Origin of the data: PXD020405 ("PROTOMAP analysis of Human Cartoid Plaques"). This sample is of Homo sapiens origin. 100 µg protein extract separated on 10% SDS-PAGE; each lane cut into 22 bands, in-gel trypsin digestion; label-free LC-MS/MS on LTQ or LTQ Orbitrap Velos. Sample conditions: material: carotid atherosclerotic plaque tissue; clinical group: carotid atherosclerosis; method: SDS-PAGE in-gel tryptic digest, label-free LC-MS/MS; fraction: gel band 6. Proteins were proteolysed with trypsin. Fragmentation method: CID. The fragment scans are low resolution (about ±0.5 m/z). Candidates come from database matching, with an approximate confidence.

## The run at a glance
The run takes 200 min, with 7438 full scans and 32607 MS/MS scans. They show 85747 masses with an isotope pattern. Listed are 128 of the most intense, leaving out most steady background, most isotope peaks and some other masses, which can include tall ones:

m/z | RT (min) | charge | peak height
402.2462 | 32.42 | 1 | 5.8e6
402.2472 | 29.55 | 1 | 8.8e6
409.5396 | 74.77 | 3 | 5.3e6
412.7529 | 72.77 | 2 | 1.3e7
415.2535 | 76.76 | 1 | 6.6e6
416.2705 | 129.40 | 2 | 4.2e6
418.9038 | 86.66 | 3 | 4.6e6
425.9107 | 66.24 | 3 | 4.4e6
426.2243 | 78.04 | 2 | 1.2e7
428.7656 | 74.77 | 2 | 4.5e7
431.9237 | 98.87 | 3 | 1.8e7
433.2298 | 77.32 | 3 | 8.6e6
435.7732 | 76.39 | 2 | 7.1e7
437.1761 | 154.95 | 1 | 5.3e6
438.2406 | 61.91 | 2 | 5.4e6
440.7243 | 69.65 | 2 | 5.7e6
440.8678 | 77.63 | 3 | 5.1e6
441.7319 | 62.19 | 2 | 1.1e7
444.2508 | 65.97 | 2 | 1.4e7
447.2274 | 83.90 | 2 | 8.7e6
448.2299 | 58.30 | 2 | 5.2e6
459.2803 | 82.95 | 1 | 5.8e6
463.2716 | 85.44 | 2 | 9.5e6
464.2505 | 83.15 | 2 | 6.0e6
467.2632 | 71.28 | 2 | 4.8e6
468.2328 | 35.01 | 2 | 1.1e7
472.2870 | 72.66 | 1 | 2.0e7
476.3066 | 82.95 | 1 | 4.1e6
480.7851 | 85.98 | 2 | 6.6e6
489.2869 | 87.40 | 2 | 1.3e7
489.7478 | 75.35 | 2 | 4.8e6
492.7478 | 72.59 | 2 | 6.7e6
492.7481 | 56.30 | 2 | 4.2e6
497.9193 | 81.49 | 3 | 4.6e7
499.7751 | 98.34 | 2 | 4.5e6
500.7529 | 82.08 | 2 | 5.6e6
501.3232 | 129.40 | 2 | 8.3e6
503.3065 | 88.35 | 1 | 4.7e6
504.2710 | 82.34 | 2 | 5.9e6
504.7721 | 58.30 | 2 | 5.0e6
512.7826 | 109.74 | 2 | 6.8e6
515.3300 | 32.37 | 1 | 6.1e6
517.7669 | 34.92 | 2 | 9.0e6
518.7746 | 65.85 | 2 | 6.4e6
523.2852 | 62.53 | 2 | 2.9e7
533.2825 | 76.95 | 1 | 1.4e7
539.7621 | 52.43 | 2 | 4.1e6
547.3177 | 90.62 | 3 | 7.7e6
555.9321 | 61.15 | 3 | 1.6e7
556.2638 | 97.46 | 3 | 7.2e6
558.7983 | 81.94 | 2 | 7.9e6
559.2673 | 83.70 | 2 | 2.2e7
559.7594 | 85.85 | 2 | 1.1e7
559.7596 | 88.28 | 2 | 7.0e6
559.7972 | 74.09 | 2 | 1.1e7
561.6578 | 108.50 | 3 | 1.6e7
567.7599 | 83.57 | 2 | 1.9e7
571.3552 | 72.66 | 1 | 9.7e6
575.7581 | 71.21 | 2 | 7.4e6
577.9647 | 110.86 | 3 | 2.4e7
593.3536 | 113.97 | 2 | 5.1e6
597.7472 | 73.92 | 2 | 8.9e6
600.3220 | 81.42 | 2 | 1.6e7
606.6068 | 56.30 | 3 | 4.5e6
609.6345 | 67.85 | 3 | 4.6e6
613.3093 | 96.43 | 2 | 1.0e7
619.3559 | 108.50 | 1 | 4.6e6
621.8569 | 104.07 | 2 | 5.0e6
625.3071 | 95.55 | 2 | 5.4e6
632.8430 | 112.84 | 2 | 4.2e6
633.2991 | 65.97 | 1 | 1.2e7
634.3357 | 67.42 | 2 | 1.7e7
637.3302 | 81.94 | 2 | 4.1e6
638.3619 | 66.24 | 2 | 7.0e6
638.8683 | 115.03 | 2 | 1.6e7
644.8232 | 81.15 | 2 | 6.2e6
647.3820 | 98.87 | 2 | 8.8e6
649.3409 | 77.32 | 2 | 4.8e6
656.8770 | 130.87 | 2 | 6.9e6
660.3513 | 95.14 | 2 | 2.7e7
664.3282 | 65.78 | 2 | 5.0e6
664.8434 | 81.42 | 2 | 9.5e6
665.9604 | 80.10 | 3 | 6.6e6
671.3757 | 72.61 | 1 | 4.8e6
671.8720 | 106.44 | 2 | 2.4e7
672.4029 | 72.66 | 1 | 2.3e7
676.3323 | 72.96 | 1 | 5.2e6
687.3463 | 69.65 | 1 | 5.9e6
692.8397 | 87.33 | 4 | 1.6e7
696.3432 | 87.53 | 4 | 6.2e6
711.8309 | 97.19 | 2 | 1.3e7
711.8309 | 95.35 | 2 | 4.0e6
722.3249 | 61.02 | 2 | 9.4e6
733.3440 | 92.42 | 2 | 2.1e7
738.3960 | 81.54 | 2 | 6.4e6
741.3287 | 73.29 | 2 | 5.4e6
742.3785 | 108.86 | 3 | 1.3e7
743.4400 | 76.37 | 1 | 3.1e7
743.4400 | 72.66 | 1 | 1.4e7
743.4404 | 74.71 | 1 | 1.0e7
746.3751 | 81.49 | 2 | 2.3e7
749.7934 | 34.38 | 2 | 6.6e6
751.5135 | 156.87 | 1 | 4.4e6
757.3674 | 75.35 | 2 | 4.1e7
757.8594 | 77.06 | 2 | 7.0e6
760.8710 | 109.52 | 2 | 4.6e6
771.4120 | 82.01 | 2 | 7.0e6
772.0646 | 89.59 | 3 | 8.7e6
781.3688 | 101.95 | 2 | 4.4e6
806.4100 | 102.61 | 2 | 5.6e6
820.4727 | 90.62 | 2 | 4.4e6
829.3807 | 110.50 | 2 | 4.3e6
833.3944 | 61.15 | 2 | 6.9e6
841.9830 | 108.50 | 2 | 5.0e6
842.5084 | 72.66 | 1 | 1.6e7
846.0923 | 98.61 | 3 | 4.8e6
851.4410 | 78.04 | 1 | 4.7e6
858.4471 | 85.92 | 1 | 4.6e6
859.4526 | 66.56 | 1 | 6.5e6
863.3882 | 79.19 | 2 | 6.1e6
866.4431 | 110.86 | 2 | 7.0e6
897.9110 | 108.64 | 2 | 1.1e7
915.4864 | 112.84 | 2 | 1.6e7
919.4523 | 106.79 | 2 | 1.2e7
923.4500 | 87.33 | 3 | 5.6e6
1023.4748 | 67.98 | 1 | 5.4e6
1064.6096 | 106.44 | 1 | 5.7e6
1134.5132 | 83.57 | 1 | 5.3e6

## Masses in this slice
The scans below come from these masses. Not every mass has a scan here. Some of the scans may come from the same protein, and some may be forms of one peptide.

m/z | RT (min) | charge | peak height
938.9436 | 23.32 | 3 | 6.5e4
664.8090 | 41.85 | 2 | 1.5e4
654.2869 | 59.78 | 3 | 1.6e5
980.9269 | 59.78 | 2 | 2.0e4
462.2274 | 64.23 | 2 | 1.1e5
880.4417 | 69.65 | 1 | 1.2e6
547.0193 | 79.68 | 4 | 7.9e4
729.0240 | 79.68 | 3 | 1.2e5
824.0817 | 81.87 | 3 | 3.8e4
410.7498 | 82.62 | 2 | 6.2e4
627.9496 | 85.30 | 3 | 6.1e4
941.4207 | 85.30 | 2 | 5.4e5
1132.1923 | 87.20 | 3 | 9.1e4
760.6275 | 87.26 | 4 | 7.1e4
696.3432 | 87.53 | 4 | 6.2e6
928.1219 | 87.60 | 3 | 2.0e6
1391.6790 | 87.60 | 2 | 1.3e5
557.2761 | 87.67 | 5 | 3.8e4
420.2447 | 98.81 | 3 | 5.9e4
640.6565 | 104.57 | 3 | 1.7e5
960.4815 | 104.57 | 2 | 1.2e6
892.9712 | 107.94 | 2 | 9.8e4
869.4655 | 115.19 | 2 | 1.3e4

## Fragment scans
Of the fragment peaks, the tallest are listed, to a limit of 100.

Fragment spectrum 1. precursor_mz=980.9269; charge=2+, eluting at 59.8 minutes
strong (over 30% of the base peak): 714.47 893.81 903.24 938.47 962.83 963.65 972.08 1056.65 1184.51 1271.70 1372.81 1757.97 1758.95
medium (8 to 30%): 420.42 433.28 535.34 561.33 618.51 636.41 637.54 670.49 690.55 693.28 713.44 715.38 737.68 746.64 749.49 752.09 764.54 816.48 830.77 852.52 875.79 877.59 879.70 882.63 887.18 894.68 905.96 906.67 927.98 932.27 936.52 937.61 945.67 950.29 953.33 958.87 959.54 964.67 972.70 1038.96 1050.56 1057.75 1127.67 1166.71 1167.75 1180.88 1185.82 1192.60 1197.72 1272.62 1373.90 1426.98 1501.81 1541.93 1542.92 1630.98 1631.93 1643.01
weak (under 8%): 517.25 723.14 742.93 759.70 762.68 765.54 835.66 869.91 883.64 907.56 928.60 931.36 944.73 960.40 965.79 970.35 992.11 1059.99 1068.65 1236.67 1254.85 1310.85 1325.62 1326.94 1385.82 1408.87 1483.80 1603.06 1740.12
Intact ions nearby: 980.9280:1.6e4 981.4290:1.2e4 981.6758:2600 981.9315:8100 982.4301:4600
Putative IDs:
- GVC[Propionamide]EETSGAYEKTDTDGK (90%)
Source protein: Protein AMBP (AMBP, P02760)
Assigned peaks: 420.42 [y4], 535.34 [y5], 561.33 [a5], 636.41 [y6], 637.54 [y6 13C], 690.55 [b6], 749.49 [a7], 764.54 [y7], 765.54 [y7 13C], 816.48 [b8-H2O], 879.70 [b16²⁺], 903.24 [y16²⁺], 972.08 [precursor-H2O²⁺], 1050.56 [b10-H2O], 1056.65 [y9], 1057.75 [y9 13C], 1068.65 [b10], 1127.67 [y10], 1166.71 [y11-H2O], 1167.75 [y11-H2O 13C], 1184.51 [y11], 1197.72 [b11], 1254.85 [y12-NH3], 1271.70 [y12], 1272.62 [y12 13C], 1325.62 [b12], 1372.81 [y13], 1373.90 [y13 13C], 1408.87 [b13-H2O], 1483.80 [y14-H2O], 1501.81 [y14], 1541.93 [b14], 1542.92 [b14 13C], 1630.98 [y15], 1631.93 [y15 13C], 1757.97 [b16], 1758.95 [b16 13C]

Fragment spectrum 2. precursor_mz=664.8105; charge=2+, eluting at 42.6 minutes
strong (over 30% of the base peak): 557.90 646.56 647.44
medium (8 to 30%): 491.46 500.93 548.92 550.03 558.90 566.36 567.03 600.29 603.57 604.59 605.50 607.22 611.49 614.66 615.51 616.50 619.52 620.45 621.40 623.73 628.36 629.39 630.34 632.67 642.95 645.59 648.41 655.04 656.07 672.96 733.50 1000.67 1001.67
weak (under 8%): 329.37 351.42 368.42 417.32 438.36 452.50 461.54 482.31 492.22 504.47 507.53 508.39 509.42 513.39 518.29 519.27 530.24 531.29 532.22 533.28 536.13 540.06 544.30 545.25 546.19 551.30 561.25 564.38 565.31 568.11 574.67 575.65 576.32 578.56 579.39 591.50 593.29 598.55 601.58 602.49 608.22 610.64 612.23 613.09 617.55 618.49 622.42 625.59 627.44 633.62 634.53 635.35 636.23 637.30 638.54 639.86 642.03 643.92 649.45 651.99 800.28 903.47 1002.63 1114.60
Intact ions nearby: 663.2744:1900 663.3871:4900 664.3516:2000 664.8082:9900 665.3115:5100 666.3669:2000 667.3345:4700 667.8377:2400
Putative IDs:
- TINPAVDHC[Carbamidomethyl]C[Propionamide]K (55%)
Source protein: Afamin (AFM, P43652), if the peptide is right
Assigned peaks: 500.93 [y8²⁺], 557.90 [y9²⁺], 579.39 [b6-NH3], 600.29 [y4-H2O], 733.50 [y5], 903.47 [y7], 1000.67 [y8], 1001.67 [y8 13C], 1114.60 [y9]

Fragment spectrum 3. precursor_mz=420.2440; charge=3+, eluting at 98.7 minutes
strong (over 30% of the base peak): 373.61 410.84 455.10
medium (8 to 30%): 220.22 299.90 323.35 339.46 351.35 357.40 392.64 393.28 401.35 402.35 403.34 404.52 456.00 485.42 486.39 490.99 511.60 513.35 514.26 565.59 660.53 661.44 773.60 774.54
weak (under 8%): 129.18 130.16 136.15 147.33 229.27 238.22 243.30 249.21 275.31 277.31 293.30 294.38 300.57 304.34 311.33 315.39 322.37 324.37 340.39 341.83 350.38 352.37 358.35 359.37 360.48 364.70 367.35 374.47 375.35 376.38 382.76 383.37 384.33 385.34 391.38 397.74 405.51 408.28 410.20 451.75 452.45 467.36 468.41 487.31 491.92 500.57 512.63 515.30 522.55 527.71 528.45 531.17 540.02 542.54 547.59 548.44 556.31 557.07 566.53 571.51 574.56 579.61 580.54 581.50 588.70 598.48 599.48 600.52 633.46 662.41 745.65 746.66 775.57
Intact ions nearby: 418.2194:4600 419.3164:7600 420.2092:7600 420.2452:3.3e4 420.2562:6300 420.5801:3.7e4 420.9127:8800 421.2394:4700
Putative IDs:
- KISKGC[Carbamidomethyl]EVPLK (95%)
Source protein: PHD finger protein 20 (PHF20, Q9BVI0)
Assigned peaks: 357.40 [y3], 358.35 [y3 13C], 373.61 [y6²⁺], 402.35 [b7²⁺], 514.26 [b5], 515.30 [b5 13C], 565.59 [y10²⁺]

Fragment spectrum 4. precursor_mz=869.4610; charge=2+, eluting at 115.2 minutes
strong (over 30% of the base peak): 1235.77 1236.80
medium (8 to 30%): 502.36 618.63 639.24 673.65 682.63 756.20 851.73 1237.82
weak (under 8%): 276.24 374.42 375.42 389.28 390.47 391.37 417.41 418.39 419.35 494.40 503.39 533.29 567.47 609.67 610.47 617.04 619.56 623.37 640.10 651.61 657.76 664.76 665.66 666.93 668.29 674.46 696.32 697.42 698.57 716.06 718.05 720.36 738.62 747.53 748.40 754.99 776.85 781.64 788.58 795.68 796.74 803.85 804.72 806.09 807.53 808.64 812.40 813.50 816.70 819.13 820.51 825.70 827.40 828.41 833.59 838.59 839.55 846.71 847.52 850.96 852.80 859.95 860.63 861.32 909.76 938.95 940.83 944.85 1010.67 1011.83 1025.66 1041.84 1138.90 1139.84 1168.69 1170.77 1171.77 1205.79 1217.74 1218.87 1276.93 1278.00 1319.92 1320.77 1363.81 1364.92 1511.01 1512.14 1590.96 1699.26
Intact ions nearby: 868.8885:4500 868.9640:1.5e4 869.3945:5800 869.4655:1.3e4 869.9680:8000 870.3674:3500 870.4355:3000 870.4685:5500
Putative IDs:
- ILFQPQTNVYDSLAK as its M+1 isotope (55%)
- ILFQPQ[Deamidated]TNVYDSLAK (15%)
- ILFQ[Deamidated]PQTNVYDSLAK (15%)
Source protein: Protein transport protein Sec24D (SEC24D, O94855)
Assigned peaks (first sequence): 374.42 [b3], 418.39 [y4], 502.36 [b4], 503.39 [b4 13C], 533.29 [y5], 618.63 [y11²⁺], 673.65 [y12-H2O²⁺], 682.63 [y12²⁺], 696.32 [y6], 697.42 [y6 13C], 756.20 [y13²⁺], 795.68 [y7], 796.74 [y7 13C], 828.41 [b7], 909.76 [y8], 1010.67 [y9], 1011.83 [y9 13C], 1041.84 [b9], 1217.74 [y11-H2O], 1218.87 [y11-H2O 13C], 1235.77 [y11], 1236.80 [y11 13C], 1319.92 [b11], 1320.77 [b11 13C], 1363.81 [y12], 1590.96 [b14]

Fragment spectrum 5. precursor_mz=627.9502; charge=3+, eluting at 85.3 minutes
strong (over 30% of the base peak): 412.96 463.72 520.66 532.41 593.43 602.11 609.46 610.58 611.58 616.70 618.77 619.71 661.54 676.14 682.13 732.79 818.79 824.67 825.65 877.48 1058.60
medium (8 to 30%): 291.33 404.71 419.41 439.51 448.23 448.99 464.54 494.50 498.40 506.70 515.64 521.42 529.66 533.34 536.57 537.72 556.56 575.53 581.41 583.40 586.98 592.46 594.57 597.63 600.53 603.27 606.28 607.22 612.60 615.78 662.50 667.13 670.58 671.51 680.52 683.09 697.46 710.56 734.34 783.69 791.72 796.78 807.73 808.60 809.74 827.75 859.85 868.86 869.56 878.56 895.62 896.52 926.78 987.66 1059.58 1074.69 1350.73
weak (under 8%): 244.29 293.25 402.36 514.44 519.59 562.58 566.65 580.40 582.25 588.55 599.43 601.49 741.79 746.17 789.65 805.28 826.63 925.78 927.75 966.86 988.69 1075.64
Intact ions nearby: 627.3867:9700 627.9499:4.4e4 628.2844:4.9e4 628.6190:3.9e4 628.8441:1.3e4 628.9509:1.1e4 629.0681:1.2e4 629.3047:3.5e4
Putative IDs:
- VEYQC[Carbamidomethyl]QSYYELQGSK (99%)
Source protein: Complement factor H-related protein 4 (CFHR4, Q92496)
Assigned peaks: 291.33 [y3], 402.36 [y4-NH3], 412.96 [y7²⁺], 419.41 [y4], 439.51 [b7-H2O²⁺], 448.23 [b7²⁺], 494.50 [y8²⁺], 514.44 [y5-H2O], 532.41 [y5], 533.34 [y5 13C], 602.11 [y10²⁺], 661.54 [y6], 662.50 [y6 13C], 667.13 [b10-H2O²⁺], 676.14 [b10²⁺], 680.52 [b5], 682.13 [y11²⁺], 732.79 [b11²⁺], 746.17 [y12²⁺], 796.78 [b12²⁺], 808.60 [b6], 809.74 [b6 13C], 824.67 [y7], 825.65 [y7 13C], 827.75 [y13²⁺], 868.86 [b14²⁺], 895.62 [b7], 896.52 [b7 13C], 987.66 [y8], 988.69 [y8 13C], 1058.60 [b8], 1059.58 [b8 13C], 1074.69 [y9], 1075.64 [y9 13C], 1350.73 [b10]

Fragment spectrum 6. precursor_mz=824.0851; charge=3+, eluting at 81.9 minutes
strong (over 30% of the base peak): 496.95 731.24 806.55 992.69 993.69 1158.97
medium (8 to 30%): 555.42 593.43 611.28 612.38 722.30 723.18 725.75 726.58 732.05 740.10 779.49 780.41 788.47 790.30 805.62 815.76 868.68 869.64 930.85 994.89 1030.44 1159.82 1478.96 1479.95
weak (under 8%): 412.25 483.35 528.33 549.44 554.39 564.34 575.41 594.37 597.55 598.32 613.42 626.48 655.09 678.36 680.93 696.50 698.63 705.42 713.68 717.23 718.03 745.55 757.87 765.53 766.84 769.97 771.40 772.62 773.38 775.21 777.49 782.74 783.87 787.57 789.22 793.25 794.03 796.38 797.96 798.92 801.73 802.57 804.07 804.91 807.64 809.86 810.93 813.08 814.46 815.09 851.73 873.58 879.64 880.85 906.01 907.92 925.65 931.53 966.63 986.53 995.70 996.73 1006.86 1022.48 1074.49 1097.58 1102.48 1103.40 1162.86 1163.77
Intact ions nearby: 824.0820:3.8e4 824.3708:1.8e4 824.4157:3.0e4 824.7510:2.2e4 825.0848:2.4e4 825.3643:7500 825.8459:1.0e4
Putative IDs:
- GPP[Oxidation]GSAGAP[Oxidation]GKDGLNGLP[Oxidation]GPIGPP[Oxidation]GP[Oxidation]R (40%)
- GPP[Oxidation]GSAGAP[Oxidation]GKDGLNGLP[Oxidation]GPIGP[Oxidation]P[Oxidation]GPR (30%)
The fragments leave the site open.
Source protein: Collagen alpha-1(I) chain (COL1A1, P02452), if the peptide is right
Assigned peaks (first sequence): 412.25 [b5], 483.35 [b6], 496.95 [y10²⁺], 555.42 [y5], 593.43 [b8-H2O], 594.37 [b8-H2O 13C], 611.28 [b8], 655.09 [b15²⁺], 725.75 [y7], 731.24 [b17-H2O²⁺], 740.10 [b17²⁺], 879.64 [y9], 930.85 [y19²⁺], 992.69 [y10], 993.69 [y10 13C], 1030.44 [y22²⁺], 1158.97 [y25²⁺], 1162.86 [y12], 1478.96 [b17], 1479.95 [b17 13C]

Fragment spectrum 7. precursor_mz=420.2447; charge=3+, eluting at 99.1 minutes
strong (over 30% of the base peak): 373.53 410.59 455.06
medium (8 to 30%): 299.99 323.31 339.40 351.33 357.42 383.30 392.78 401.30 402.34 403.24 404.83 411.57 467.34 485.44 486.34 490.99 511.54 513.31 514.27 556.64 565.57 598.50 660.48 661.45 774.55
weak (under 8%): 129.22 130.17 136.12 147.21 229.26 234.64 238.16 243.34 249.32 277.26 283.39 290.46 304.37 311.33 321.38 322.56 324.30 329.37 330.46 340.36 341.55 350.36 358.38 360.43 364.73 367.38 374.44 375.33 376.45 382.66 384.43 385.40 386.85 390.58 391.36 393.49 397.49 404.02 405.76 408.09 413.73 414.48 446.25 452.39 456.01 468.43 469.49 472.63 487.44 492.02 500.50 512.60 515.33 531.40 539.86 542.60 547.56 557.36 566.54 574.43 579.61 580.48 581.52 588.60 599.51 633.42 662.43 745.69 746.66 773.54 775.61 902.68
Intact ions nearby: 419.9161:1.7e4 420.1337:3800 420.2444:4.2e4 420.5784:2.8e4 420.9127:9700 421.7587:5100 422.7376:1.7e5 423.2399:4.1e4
Same precursor as scan 3 and at about the same time. Recurring here: that scan's b5, y3 and y6²⁺.
Putative IDs:
- KISKGC[Carbamidomethyl]EVPLK (95%)
Source protein: PHD finger protein 20 (PHF20, Q9BVI0)
Assigned peaks: 147.21 [y1], 357.42 [y3], 358.38 [y3 13C], 373.53 [y6²⁺], 514.27 [b5], 515.33 [b5 13C], 556.64 [b10²⁺ or y10-H2O²⁺]

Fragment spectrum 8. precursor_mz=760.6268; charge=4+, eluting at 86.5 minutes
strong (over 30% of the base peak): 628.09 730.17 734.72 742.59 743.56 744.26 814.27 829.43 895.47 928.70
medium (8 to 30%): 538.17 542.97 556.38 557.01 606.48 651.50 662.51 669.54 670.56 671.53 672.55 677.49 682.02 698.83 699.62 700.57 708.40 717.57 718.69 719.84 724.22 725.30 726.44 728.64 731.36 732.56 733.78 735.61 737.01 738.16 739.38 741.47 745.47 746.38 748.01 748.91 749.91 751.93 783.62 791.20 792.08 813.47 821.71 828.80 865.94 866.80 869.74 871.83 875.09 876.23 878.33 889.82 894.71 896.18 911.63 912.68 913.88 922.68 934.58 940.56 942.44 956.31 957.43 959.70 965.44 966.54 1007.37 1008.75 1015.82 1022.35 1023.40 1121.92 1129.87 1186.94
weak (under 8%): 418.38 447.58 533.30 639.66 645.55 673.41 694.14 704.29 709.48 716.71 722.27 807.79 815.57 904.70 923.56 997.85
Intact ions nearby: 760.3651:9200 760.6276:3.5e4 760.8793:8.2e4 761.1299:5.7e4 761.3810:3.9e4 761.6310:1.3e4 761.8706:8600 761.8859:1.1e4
Putative IDs:
- EKVAQLEAQC[Carbamidomethyl]QEPC[Propionamide]KDTVQIHDITGK (55%)
Source protein: Fibrinogen gamma chain (FGG, P02679), if the peptide is right
Assigned peaks: 418.38 [y4], 533.30 [y5], 556.38 [b5], 651.50 [b6-H2O], 669.54 [b6], 670.56 [y6], 783.62 [y7], 813.47 [y14²⁺], 878.33 [y15²⁺], 895.47 [y23³⁺], 911.63 [y8], 912.68 [y8 13C], 997.85 [b9], 1015.82 [b17²⁺], 1022.35 [y17²⁺], 1121.92 [y19²⁺]

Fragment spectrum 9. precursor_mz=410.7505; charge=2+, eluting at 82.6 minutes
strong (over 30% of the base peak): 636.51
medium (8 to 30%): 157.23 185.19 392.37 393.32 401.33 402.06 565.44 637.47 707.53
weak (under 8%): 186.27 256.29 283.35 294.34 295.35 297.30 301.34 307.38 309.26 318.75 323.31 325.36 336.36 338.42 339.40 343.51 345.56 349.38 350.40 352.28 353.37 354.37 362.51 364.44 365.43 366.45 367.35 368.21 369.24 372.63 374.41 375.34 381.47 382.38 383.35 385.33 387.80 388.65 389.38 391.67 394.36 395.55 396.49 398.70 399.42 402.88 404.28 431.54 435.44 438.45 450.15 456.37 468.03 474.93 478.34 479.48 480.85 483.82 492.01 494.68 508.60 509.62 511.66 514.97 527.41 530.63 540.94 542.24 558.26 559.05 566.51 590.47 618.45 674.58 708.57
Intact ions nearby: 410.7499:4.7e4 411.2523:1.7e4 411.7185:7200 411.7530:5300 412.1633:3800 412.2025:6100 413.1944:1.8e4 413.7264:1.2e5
Putative IDs:
- IAKDVFK (98%)
Source protein: Long-chain fatty acid transport protein 4 (SLC27A4, Q6P1M0)
Assigned peaks: 157.23 [a2], 185.19 [b2], 294.34 [y2], 393.32 [y3], 394.36 [y3 13C], 402.06 [precursor-H2O²⁺], 636.51 [y5], 637.47 [y5 13C], 707.53 [y6], 708.57 [y6 13C]

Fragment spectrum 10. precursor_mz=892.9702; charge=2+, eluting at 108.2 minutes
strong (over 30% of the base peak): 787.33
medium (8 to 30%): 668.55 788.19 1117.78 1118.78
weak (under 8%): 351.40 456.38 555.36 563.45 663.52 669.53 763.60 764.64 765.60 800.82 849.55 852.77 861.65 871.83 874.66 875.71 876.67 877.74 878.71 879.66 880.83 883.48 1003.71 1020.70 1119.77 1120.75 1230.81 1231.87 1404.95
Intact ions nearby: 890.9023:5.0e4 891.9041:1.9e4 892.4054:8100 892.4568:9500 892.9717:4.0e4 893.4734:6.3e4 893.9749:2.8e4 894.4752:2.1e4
Putative IDs:
- VIPAC[Propionamide]LPSPNYVVADR (40%)
Source protein: Plasminogen (PLG, P00747), if the peptide is right
Assigned peaks: 555.36 [b5], 668.55 [b6], 669.53 [b6 13C], 787.33 [y14²⁺], 1117.78 [y10], 1118.78 [y10 13C], 1230.81 [y11], 1231.87 [y11 13C]

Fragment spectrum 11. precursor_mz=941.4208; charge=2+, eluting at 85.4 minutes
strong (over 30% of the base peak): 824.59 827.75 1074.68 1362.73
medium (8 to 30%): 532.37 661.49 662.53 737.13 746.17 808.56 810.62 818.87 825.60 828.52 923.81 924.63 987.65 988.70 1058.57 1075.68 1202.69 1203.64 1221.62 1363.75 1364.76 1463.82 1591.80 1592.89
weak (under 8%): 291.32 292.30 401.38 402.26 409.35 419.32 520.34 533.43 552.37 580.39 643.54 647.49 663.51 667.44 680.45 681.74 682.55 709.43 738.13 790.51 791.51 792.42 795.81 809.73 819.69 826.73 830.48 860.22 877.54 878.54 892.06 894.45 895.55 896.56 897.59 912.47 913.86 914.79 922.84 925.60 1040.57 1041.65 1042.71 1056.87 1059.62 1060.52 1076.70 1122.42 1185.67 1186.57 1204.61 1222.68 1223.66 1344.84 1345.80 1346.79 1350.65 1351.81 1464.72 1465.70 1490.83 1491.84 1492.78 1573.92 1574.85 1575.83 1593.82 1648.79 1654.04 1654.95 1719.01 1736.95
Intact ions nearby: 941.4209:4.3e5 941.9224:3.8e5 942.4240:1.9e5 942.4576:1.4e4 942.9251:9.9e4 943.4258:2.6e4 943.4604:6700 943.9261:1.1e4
Same neutral mass as scan 5, in a different charge state and at about the same time. The peaks in common include that scan's y4, y5, y6, y7, y8, y9, y12²⁺ and y13²⁺.
Putative IDs:
- VEYQC[Carbamidomethyl]QSYYELQGSK (99%)
Source protein: Complement factor H-related protein 4 (CFHR4, Q92496)
Assigned peaks: 291.32 [y3], 401.38 [y4-H2O], 402.26 [y4-NH3], 419.32 [y4], 520.34 [b4], 532.37 [y5], 533.43 [y5 13C], 643.54 [y6-H2O], 661.49 [y6], 662.53 [y6 13C], 680.45 [b5], 737.13 [y12-H2O²⁺], 746.17 [y12²⁺], 790.51 [b6-H2O], 791.51 [b6-NH3], 792.42 [b6-NH3 13C], 808.56 [b6], 809.73 [b6 13C], 824.59 [y7], 825.60 [y7 13C], 827.75 [y13²⁺], 877.54 [b7-H2O], 892.06 [y14²⁺], 895.55 [b7], 987.65 [y8], 988.70 [y8 13C], 1040.57 [b8-H2O], 1058.57 [b8], 1059.62 [b8 13C], 1074.68 [y9], 1075.68 [y9 13C], 1185.67 [y10-NH3], 1186.57 [y10-NH3 13C], 1202.69 [y10], 1221.62 [b9], 1222.68 [b9 13C], 1344.84 [y11-H2O], 1345.80 [y11-NH3], 1346.79 [y11-NH3 13C], 1350.65 [b10], 1351.81 [b10 13C], 1362.73 [y11], 1363.75 [y11 13C], 1463.82 [b11], 1464.72 [b11 13C], 1490.83 [y12], 1491.84 [y12 13C], 1574.85 [b12-NH3], 1591.80 [b12], 1592.89 [b12 13C], 1648.79 [b13]

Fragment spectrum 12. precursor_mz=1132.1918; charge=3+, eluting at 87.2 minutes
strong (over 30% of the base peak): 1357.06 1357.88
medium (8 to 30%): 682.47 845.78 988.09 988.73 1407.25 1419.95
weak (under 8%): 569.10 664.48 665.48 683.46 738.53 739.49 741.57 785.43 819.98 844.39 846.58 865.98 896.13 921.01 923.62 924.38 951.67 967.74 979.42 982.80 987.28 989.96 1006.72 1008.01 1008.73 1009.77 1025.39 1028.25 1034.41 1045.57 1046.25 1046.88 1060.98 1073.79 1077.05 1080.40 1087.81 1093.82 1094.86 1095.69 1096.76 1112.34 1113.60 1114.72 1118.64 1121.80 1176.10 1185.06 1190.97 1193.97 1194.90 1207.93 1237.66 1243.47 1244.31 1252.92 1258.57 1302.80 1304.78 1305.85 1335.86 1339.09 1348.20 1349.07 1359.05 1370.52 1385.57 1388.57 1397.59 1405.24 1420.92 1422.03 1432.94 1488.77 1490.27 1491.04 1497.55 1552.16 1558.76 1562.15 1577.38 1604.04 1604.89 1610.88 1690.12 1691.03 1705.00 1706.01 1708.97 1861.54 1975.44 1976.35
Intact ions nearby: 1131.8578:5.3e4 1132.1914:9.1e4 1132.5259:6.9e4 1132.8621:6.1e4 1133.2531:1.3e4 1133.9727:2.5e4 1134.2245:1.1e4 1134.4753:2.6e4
Putative IDs:
- GGQGDPAVPTQQPADPSTPEQ[Deamidated]QNSPSGSEQFVR (40%)
- GGQGDPAVPTQQPADPSTPEQQN[Deamidated]SPSGSEQFVR (15%)
- GGQGDPAVPTQQPADPSTPEQQ[Deamidated]NSPSGSEQFVR (15%)
- GGQGDPAVPTQQ[Deamidated]PADPSTPEQQNSPSGSEQFVR (10%)
The fragments leave the site open.
Source protein: Zinc finger protein 185 (ZNF185, O15231), if the peptide is right
Assigned peaks (first sequence): 664.48 [b8-H2O], 665.48 [b8-NH3], 682.47 [b8], 683.46 [b8 13C], 988.09 [y18²⁺], 1006.72 [y9], 1008.73 [b11], 1009.77 [b11 13C], 1046.25 [y19²⁺], 1094.86 [b22²⁺], 1207.93 [y11], 1304.78 [b14], 1305.85 [b14 13C], 1335.86 [y12], 1357.06 [y25²⁺], 1419.95 [b15], 1420.92 [b15 13C], 1491.04 [y28²⁺], 1604.04 [b17], 1604.89 [b17 13C], 1691.03 [y15], 1705.00 [b18]

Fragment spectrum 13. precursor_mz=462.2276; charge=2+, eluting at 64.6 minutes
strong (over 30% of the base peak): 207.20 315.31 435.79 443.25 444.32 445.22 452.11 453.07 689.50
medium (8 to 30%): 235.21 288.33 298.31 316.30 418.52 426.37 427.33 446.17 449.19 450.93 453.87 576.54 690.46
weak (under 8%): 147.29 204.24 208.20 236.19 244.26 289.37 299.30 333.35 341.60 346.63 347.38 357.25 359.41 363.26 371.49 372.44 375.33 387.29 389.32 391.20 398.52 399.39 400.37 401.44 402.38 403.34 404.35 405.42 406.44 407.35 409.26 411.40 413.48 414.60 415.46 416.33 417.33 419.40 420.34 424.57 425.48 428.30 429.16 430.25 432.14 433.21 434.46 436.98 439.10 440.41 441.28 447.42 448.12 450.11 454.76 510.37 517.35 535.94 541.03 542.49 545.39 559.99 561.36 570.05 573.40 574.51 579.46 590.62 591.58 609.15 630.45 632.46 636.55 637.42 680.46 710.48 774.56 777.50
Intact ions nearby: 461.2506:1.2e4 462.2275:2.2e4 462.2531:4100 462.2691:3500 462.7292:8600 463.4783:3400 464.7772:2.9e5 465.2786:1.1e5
Putative IDs:
- SFGDLQEK (55%)
Source protein: Collagen alpha-3(VI) chain (COL6A3, P12111), if the peptide is right
Assigned peaks: 207.20 [a2], 235.21 [b2], 404.35 [y3], 517.35 [y4], 689.50 [y6], 690.46 [y6 13C]

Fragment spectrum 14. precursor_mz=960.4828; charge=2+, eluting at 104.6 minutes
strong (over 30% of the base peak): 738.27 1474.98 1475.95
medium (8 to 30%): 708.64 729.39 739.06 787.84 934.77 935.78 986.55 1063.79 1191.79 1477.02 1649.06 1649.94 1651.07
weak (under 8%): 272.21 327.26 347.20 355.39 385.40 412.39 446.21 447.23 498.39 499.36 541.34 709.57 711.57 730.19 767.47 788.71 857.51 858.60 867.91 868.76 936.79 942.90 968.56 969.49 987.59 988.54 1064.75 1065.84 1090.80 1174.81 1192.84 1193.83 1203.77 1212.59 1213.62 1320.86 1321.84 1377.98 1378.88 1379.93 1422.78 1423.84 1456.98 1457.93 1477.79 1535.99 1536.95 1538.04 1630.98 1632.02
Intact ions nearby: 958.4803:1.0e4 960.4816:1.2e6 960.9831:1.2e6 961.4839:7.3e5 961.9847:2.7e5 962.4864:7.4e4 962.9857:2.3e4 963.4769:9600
Putative IDs:
- GEC[Carbamidomethyl]VPGEQEPEPILIPR (99%)
Source protein: Protein AMBP (AMBP, P02760)
Assigned peaks: 272.21 [y2], 347.20 [b3], 385.40 [y3], 446.21 [b4], 447.23 [b4 13C], 498.39 [y4], 499.36 [y4 13C], 708.64 [y6], 709.57 [y6 13C], 729.39 [b7], 738.27 [y13²⁺], 787.84 [y14²⁺], 857.51 [b8], 858.60 [b8 13C], 934.77 [y8], 935.78 [y8 13C], 968.56 [b9-H2O], 986.55 [b9], 987.59 [b9 13C], 1063.79 [y9], 1064.75 [y9 13C], 1174.81 [y10-NH3], 1191.79 [y10], 1192.84 [y10 13C], 1212.59 [b11], 1213.62 [b11 13C], 1377.98 [y12], 1378.88 [y12 13C], 1422.78 [b13], 1423.84 [b13 13C], 1474.98 [y13], 1475.95 [y13 13C], 1535.99 [b14], 1536.95 [b14 13C], 1649.06 [b15], 1649.94 [b15 13C]

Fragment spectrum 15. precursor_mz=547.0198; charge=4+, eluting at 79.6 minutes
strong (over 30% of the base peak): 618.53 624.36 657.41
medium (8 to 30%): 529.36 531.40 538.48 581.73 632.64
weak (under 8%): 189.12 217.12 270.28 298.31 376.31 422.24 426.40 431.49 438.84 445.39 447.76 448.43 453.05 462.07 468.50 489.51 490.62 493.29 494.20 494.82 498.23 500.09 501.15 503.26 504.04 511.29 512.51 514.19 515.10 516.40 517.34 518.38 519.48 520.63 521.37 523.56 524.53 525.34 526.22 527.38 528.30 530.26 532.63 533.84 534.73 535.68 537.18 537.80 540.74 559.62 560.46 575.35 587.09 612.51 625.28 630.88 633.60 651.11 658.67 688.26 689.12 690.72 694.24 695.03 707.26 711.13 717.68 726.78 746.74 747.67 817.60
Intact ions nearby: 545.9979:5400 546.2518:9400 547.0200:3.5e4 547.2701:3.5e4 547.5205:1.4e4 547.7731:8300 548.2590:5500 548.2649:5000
Putative IDs:
- DTVQIHDITGKDC[Propionamide]QDIANK (85%)
Source protein: Fibrinogen gamma chain (FGG, P02679)
Assigned peaks: 189.12 [a2], 217.12 [b2], 512.51 [b9²⁺], 529.36 [a5], 560.46 [y5], 581.73 [y10²⁺], 624.36 [y16³⁺], 632.64 [y11²⁺], 657.41 [y17³⁺], 688.26 [y6], 689.12 [y12²⁺], 694.24 [b6]

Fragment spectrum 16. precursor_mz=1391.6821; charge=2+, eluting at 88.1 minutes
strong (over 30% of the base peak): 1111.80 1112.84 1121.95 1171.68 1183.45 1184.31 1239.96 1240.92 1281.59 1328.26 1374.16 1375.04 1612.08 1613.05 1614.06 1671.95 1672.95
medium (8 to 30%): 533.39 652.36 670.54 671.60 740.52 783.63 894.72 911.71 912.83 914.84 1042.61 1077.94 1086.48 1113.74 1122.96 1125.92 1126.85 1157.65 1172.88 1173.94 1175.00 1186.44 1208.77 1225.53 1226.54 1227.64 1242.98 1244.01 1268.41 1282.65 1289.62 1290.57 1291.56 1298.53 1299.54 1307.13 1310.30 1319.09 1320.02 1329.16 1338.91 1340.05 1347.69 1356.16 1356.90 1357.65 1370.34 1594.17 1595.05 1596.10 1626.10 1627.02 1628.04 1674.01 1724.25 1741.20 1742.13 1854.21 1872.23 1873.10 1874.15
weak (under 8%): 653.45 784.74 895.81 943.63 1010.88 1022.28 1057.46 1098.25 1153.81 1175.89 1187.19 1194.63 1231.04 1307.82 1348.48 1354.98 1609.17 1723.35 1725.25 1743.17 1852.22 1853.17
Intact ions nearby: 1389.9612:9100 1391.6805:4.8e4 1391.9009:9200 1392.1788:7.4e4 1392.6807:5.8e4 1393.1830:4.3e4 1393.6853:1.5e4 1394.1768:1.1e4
Putative IDs:
- VAQLEAQC[Propionamide]QEPC[Carbamidomethyl]KDTVQIHDITGK (90%)
Source protein: Fibrinogen gamma chain (FGG, P02679)
Assigned peaks: 533.39 [y5], 670.54 [y6], 671.60 [y6 13C], 740.52 [b7], 783.63 [y7], 784.74 [y7 13C], 911.71 [y8], 912.83 [y8 13C], 1010.88 [y9], 1022.28 [y17²⁺], 1042.61 [b9], 1111.80 [y10], 1112.84 [y10 13C], 1121.95 [y19²⁺], 1153.81 [b10-H2O], 1171.68 [b10], 1172.88 [b10 13C], 1183.45 [b20²⁺], 1186.44 [y20²⁺], 1208.77 [y11-H2O], 1239.96 [b21²⁺], 1242.98 [y21²⁺], 1354.98 [y12], 1612.08 [y14], 1613.05 [y14 13C], 1671.95 [b14], 1672.95 [b14 13C]

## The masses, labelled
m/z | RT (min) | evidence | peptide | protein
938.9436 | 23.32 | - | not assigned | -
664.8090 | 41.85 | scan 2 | TINPAVDHC[Carbamidomethyl]C[Propionamide]K (uncertain) | AFM, if the peptide is right
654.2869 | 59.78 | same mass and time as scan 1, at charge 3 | GVC[Propionamide]EETSGAYEKTDTDGK | AMBP
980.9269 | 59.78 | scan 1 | GVC[Propionamide]EETSGAYEKTDTDGK | AMBP
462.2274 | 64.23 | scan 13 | SFGDLQEK (uncertain) | COL6A3, if the peptide is right
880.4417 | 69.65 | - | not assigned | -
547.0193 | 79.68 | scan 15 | DTVQIHDITGKDC[Propionamide]QDIANK | FGG
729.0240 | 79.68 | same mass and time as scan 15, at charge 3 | DTVQIHDITGKDC[Propionamide]QDIANK | FGG
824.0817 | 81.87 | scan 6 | GPP[Oxidation]GSAGAP[Oxidation]GKDGLNGLP[Oxidation]GPIGPP[Oxidation]GP[Oxidation]R (only a guess) | COL1A1, if the peptide is right
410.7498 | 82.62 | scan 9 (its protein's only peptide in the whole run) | IAKDVFK | SLC27A4 (rests on one peptide)
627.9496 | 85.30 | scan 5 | VEYQC[Carbamidomethyl]QSYYELQGSK | CFHR4
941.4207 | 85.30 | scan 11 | VEYQC[Carbamidomethyl]QSYYELQGSK | CFHR4
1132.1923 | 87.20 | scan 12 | GGQGDPAVPTQQPADPSTPEQ[Deamidated]QNSPSGSEQFVR (only a guess) | ZNF185, if the peptide is right
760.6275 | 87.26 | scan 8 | EKVAQLEAQC[Carbamidomethyl]QEPC[Propionamide]KDTVQIHDITGK (uncertain) | FGG, if the peptide is right
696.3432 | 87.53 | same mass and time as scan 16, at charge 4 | VAQLEAQC[Propionamide]QEPC[Carbamidomethyl]KDTVQIHDITGK | FGG
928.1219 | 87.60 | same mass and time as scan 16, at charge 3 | VAQLEAQC[Propionamide]QEPC[Carbamidomethyl]KDTVQIHDITGK | FGG
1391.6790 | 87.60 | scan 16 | VAQLEAQC[Propionamide]QEPC[Carbamidomethyl]KDTVQIHDITGK | FGG
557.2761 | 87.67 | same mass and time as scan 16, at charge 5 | VAQLEAQC[Propionamide]QEPC[Carbamidomethyl]KDTVQIHDITGK | FGG
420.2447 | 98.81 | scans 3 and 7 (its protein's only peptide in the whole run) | KISKGC[Carbamidomethyl]EVPLK | PHF20 (rests on one peptide)
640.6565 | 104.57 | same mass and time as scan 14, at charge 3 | GEC[Carbamidomethyl]VPGEQEPEPILIPR | AMBP
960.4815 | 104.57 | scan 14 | GEC[Carbamidomethyl]VPGEQEPEPILIPR | AMBP
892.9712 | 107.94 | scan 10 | VIPAC[Propionamide]LPSPNYVVADR (only a guess) | PLG, if the peptide is right
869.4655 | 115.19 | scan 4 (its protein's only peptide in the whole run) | ILFQPQTNVYDSLAK as its M+1 isotope (modification uncertain) | SEC24D (rests on one peptide)

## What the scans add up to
- Scans 1 and 14: 2 peptides of Protein AMBP (AMBP, P02760). These scans cover residues 89-106 and 186-202 of its 352 residues.
- Scans 15 and 16: 2 peptides of Fibrinogen gamma chain (FGG, P02679). These scans cover residues 154-185 of its 453 residues. Scan 8 may belong here too.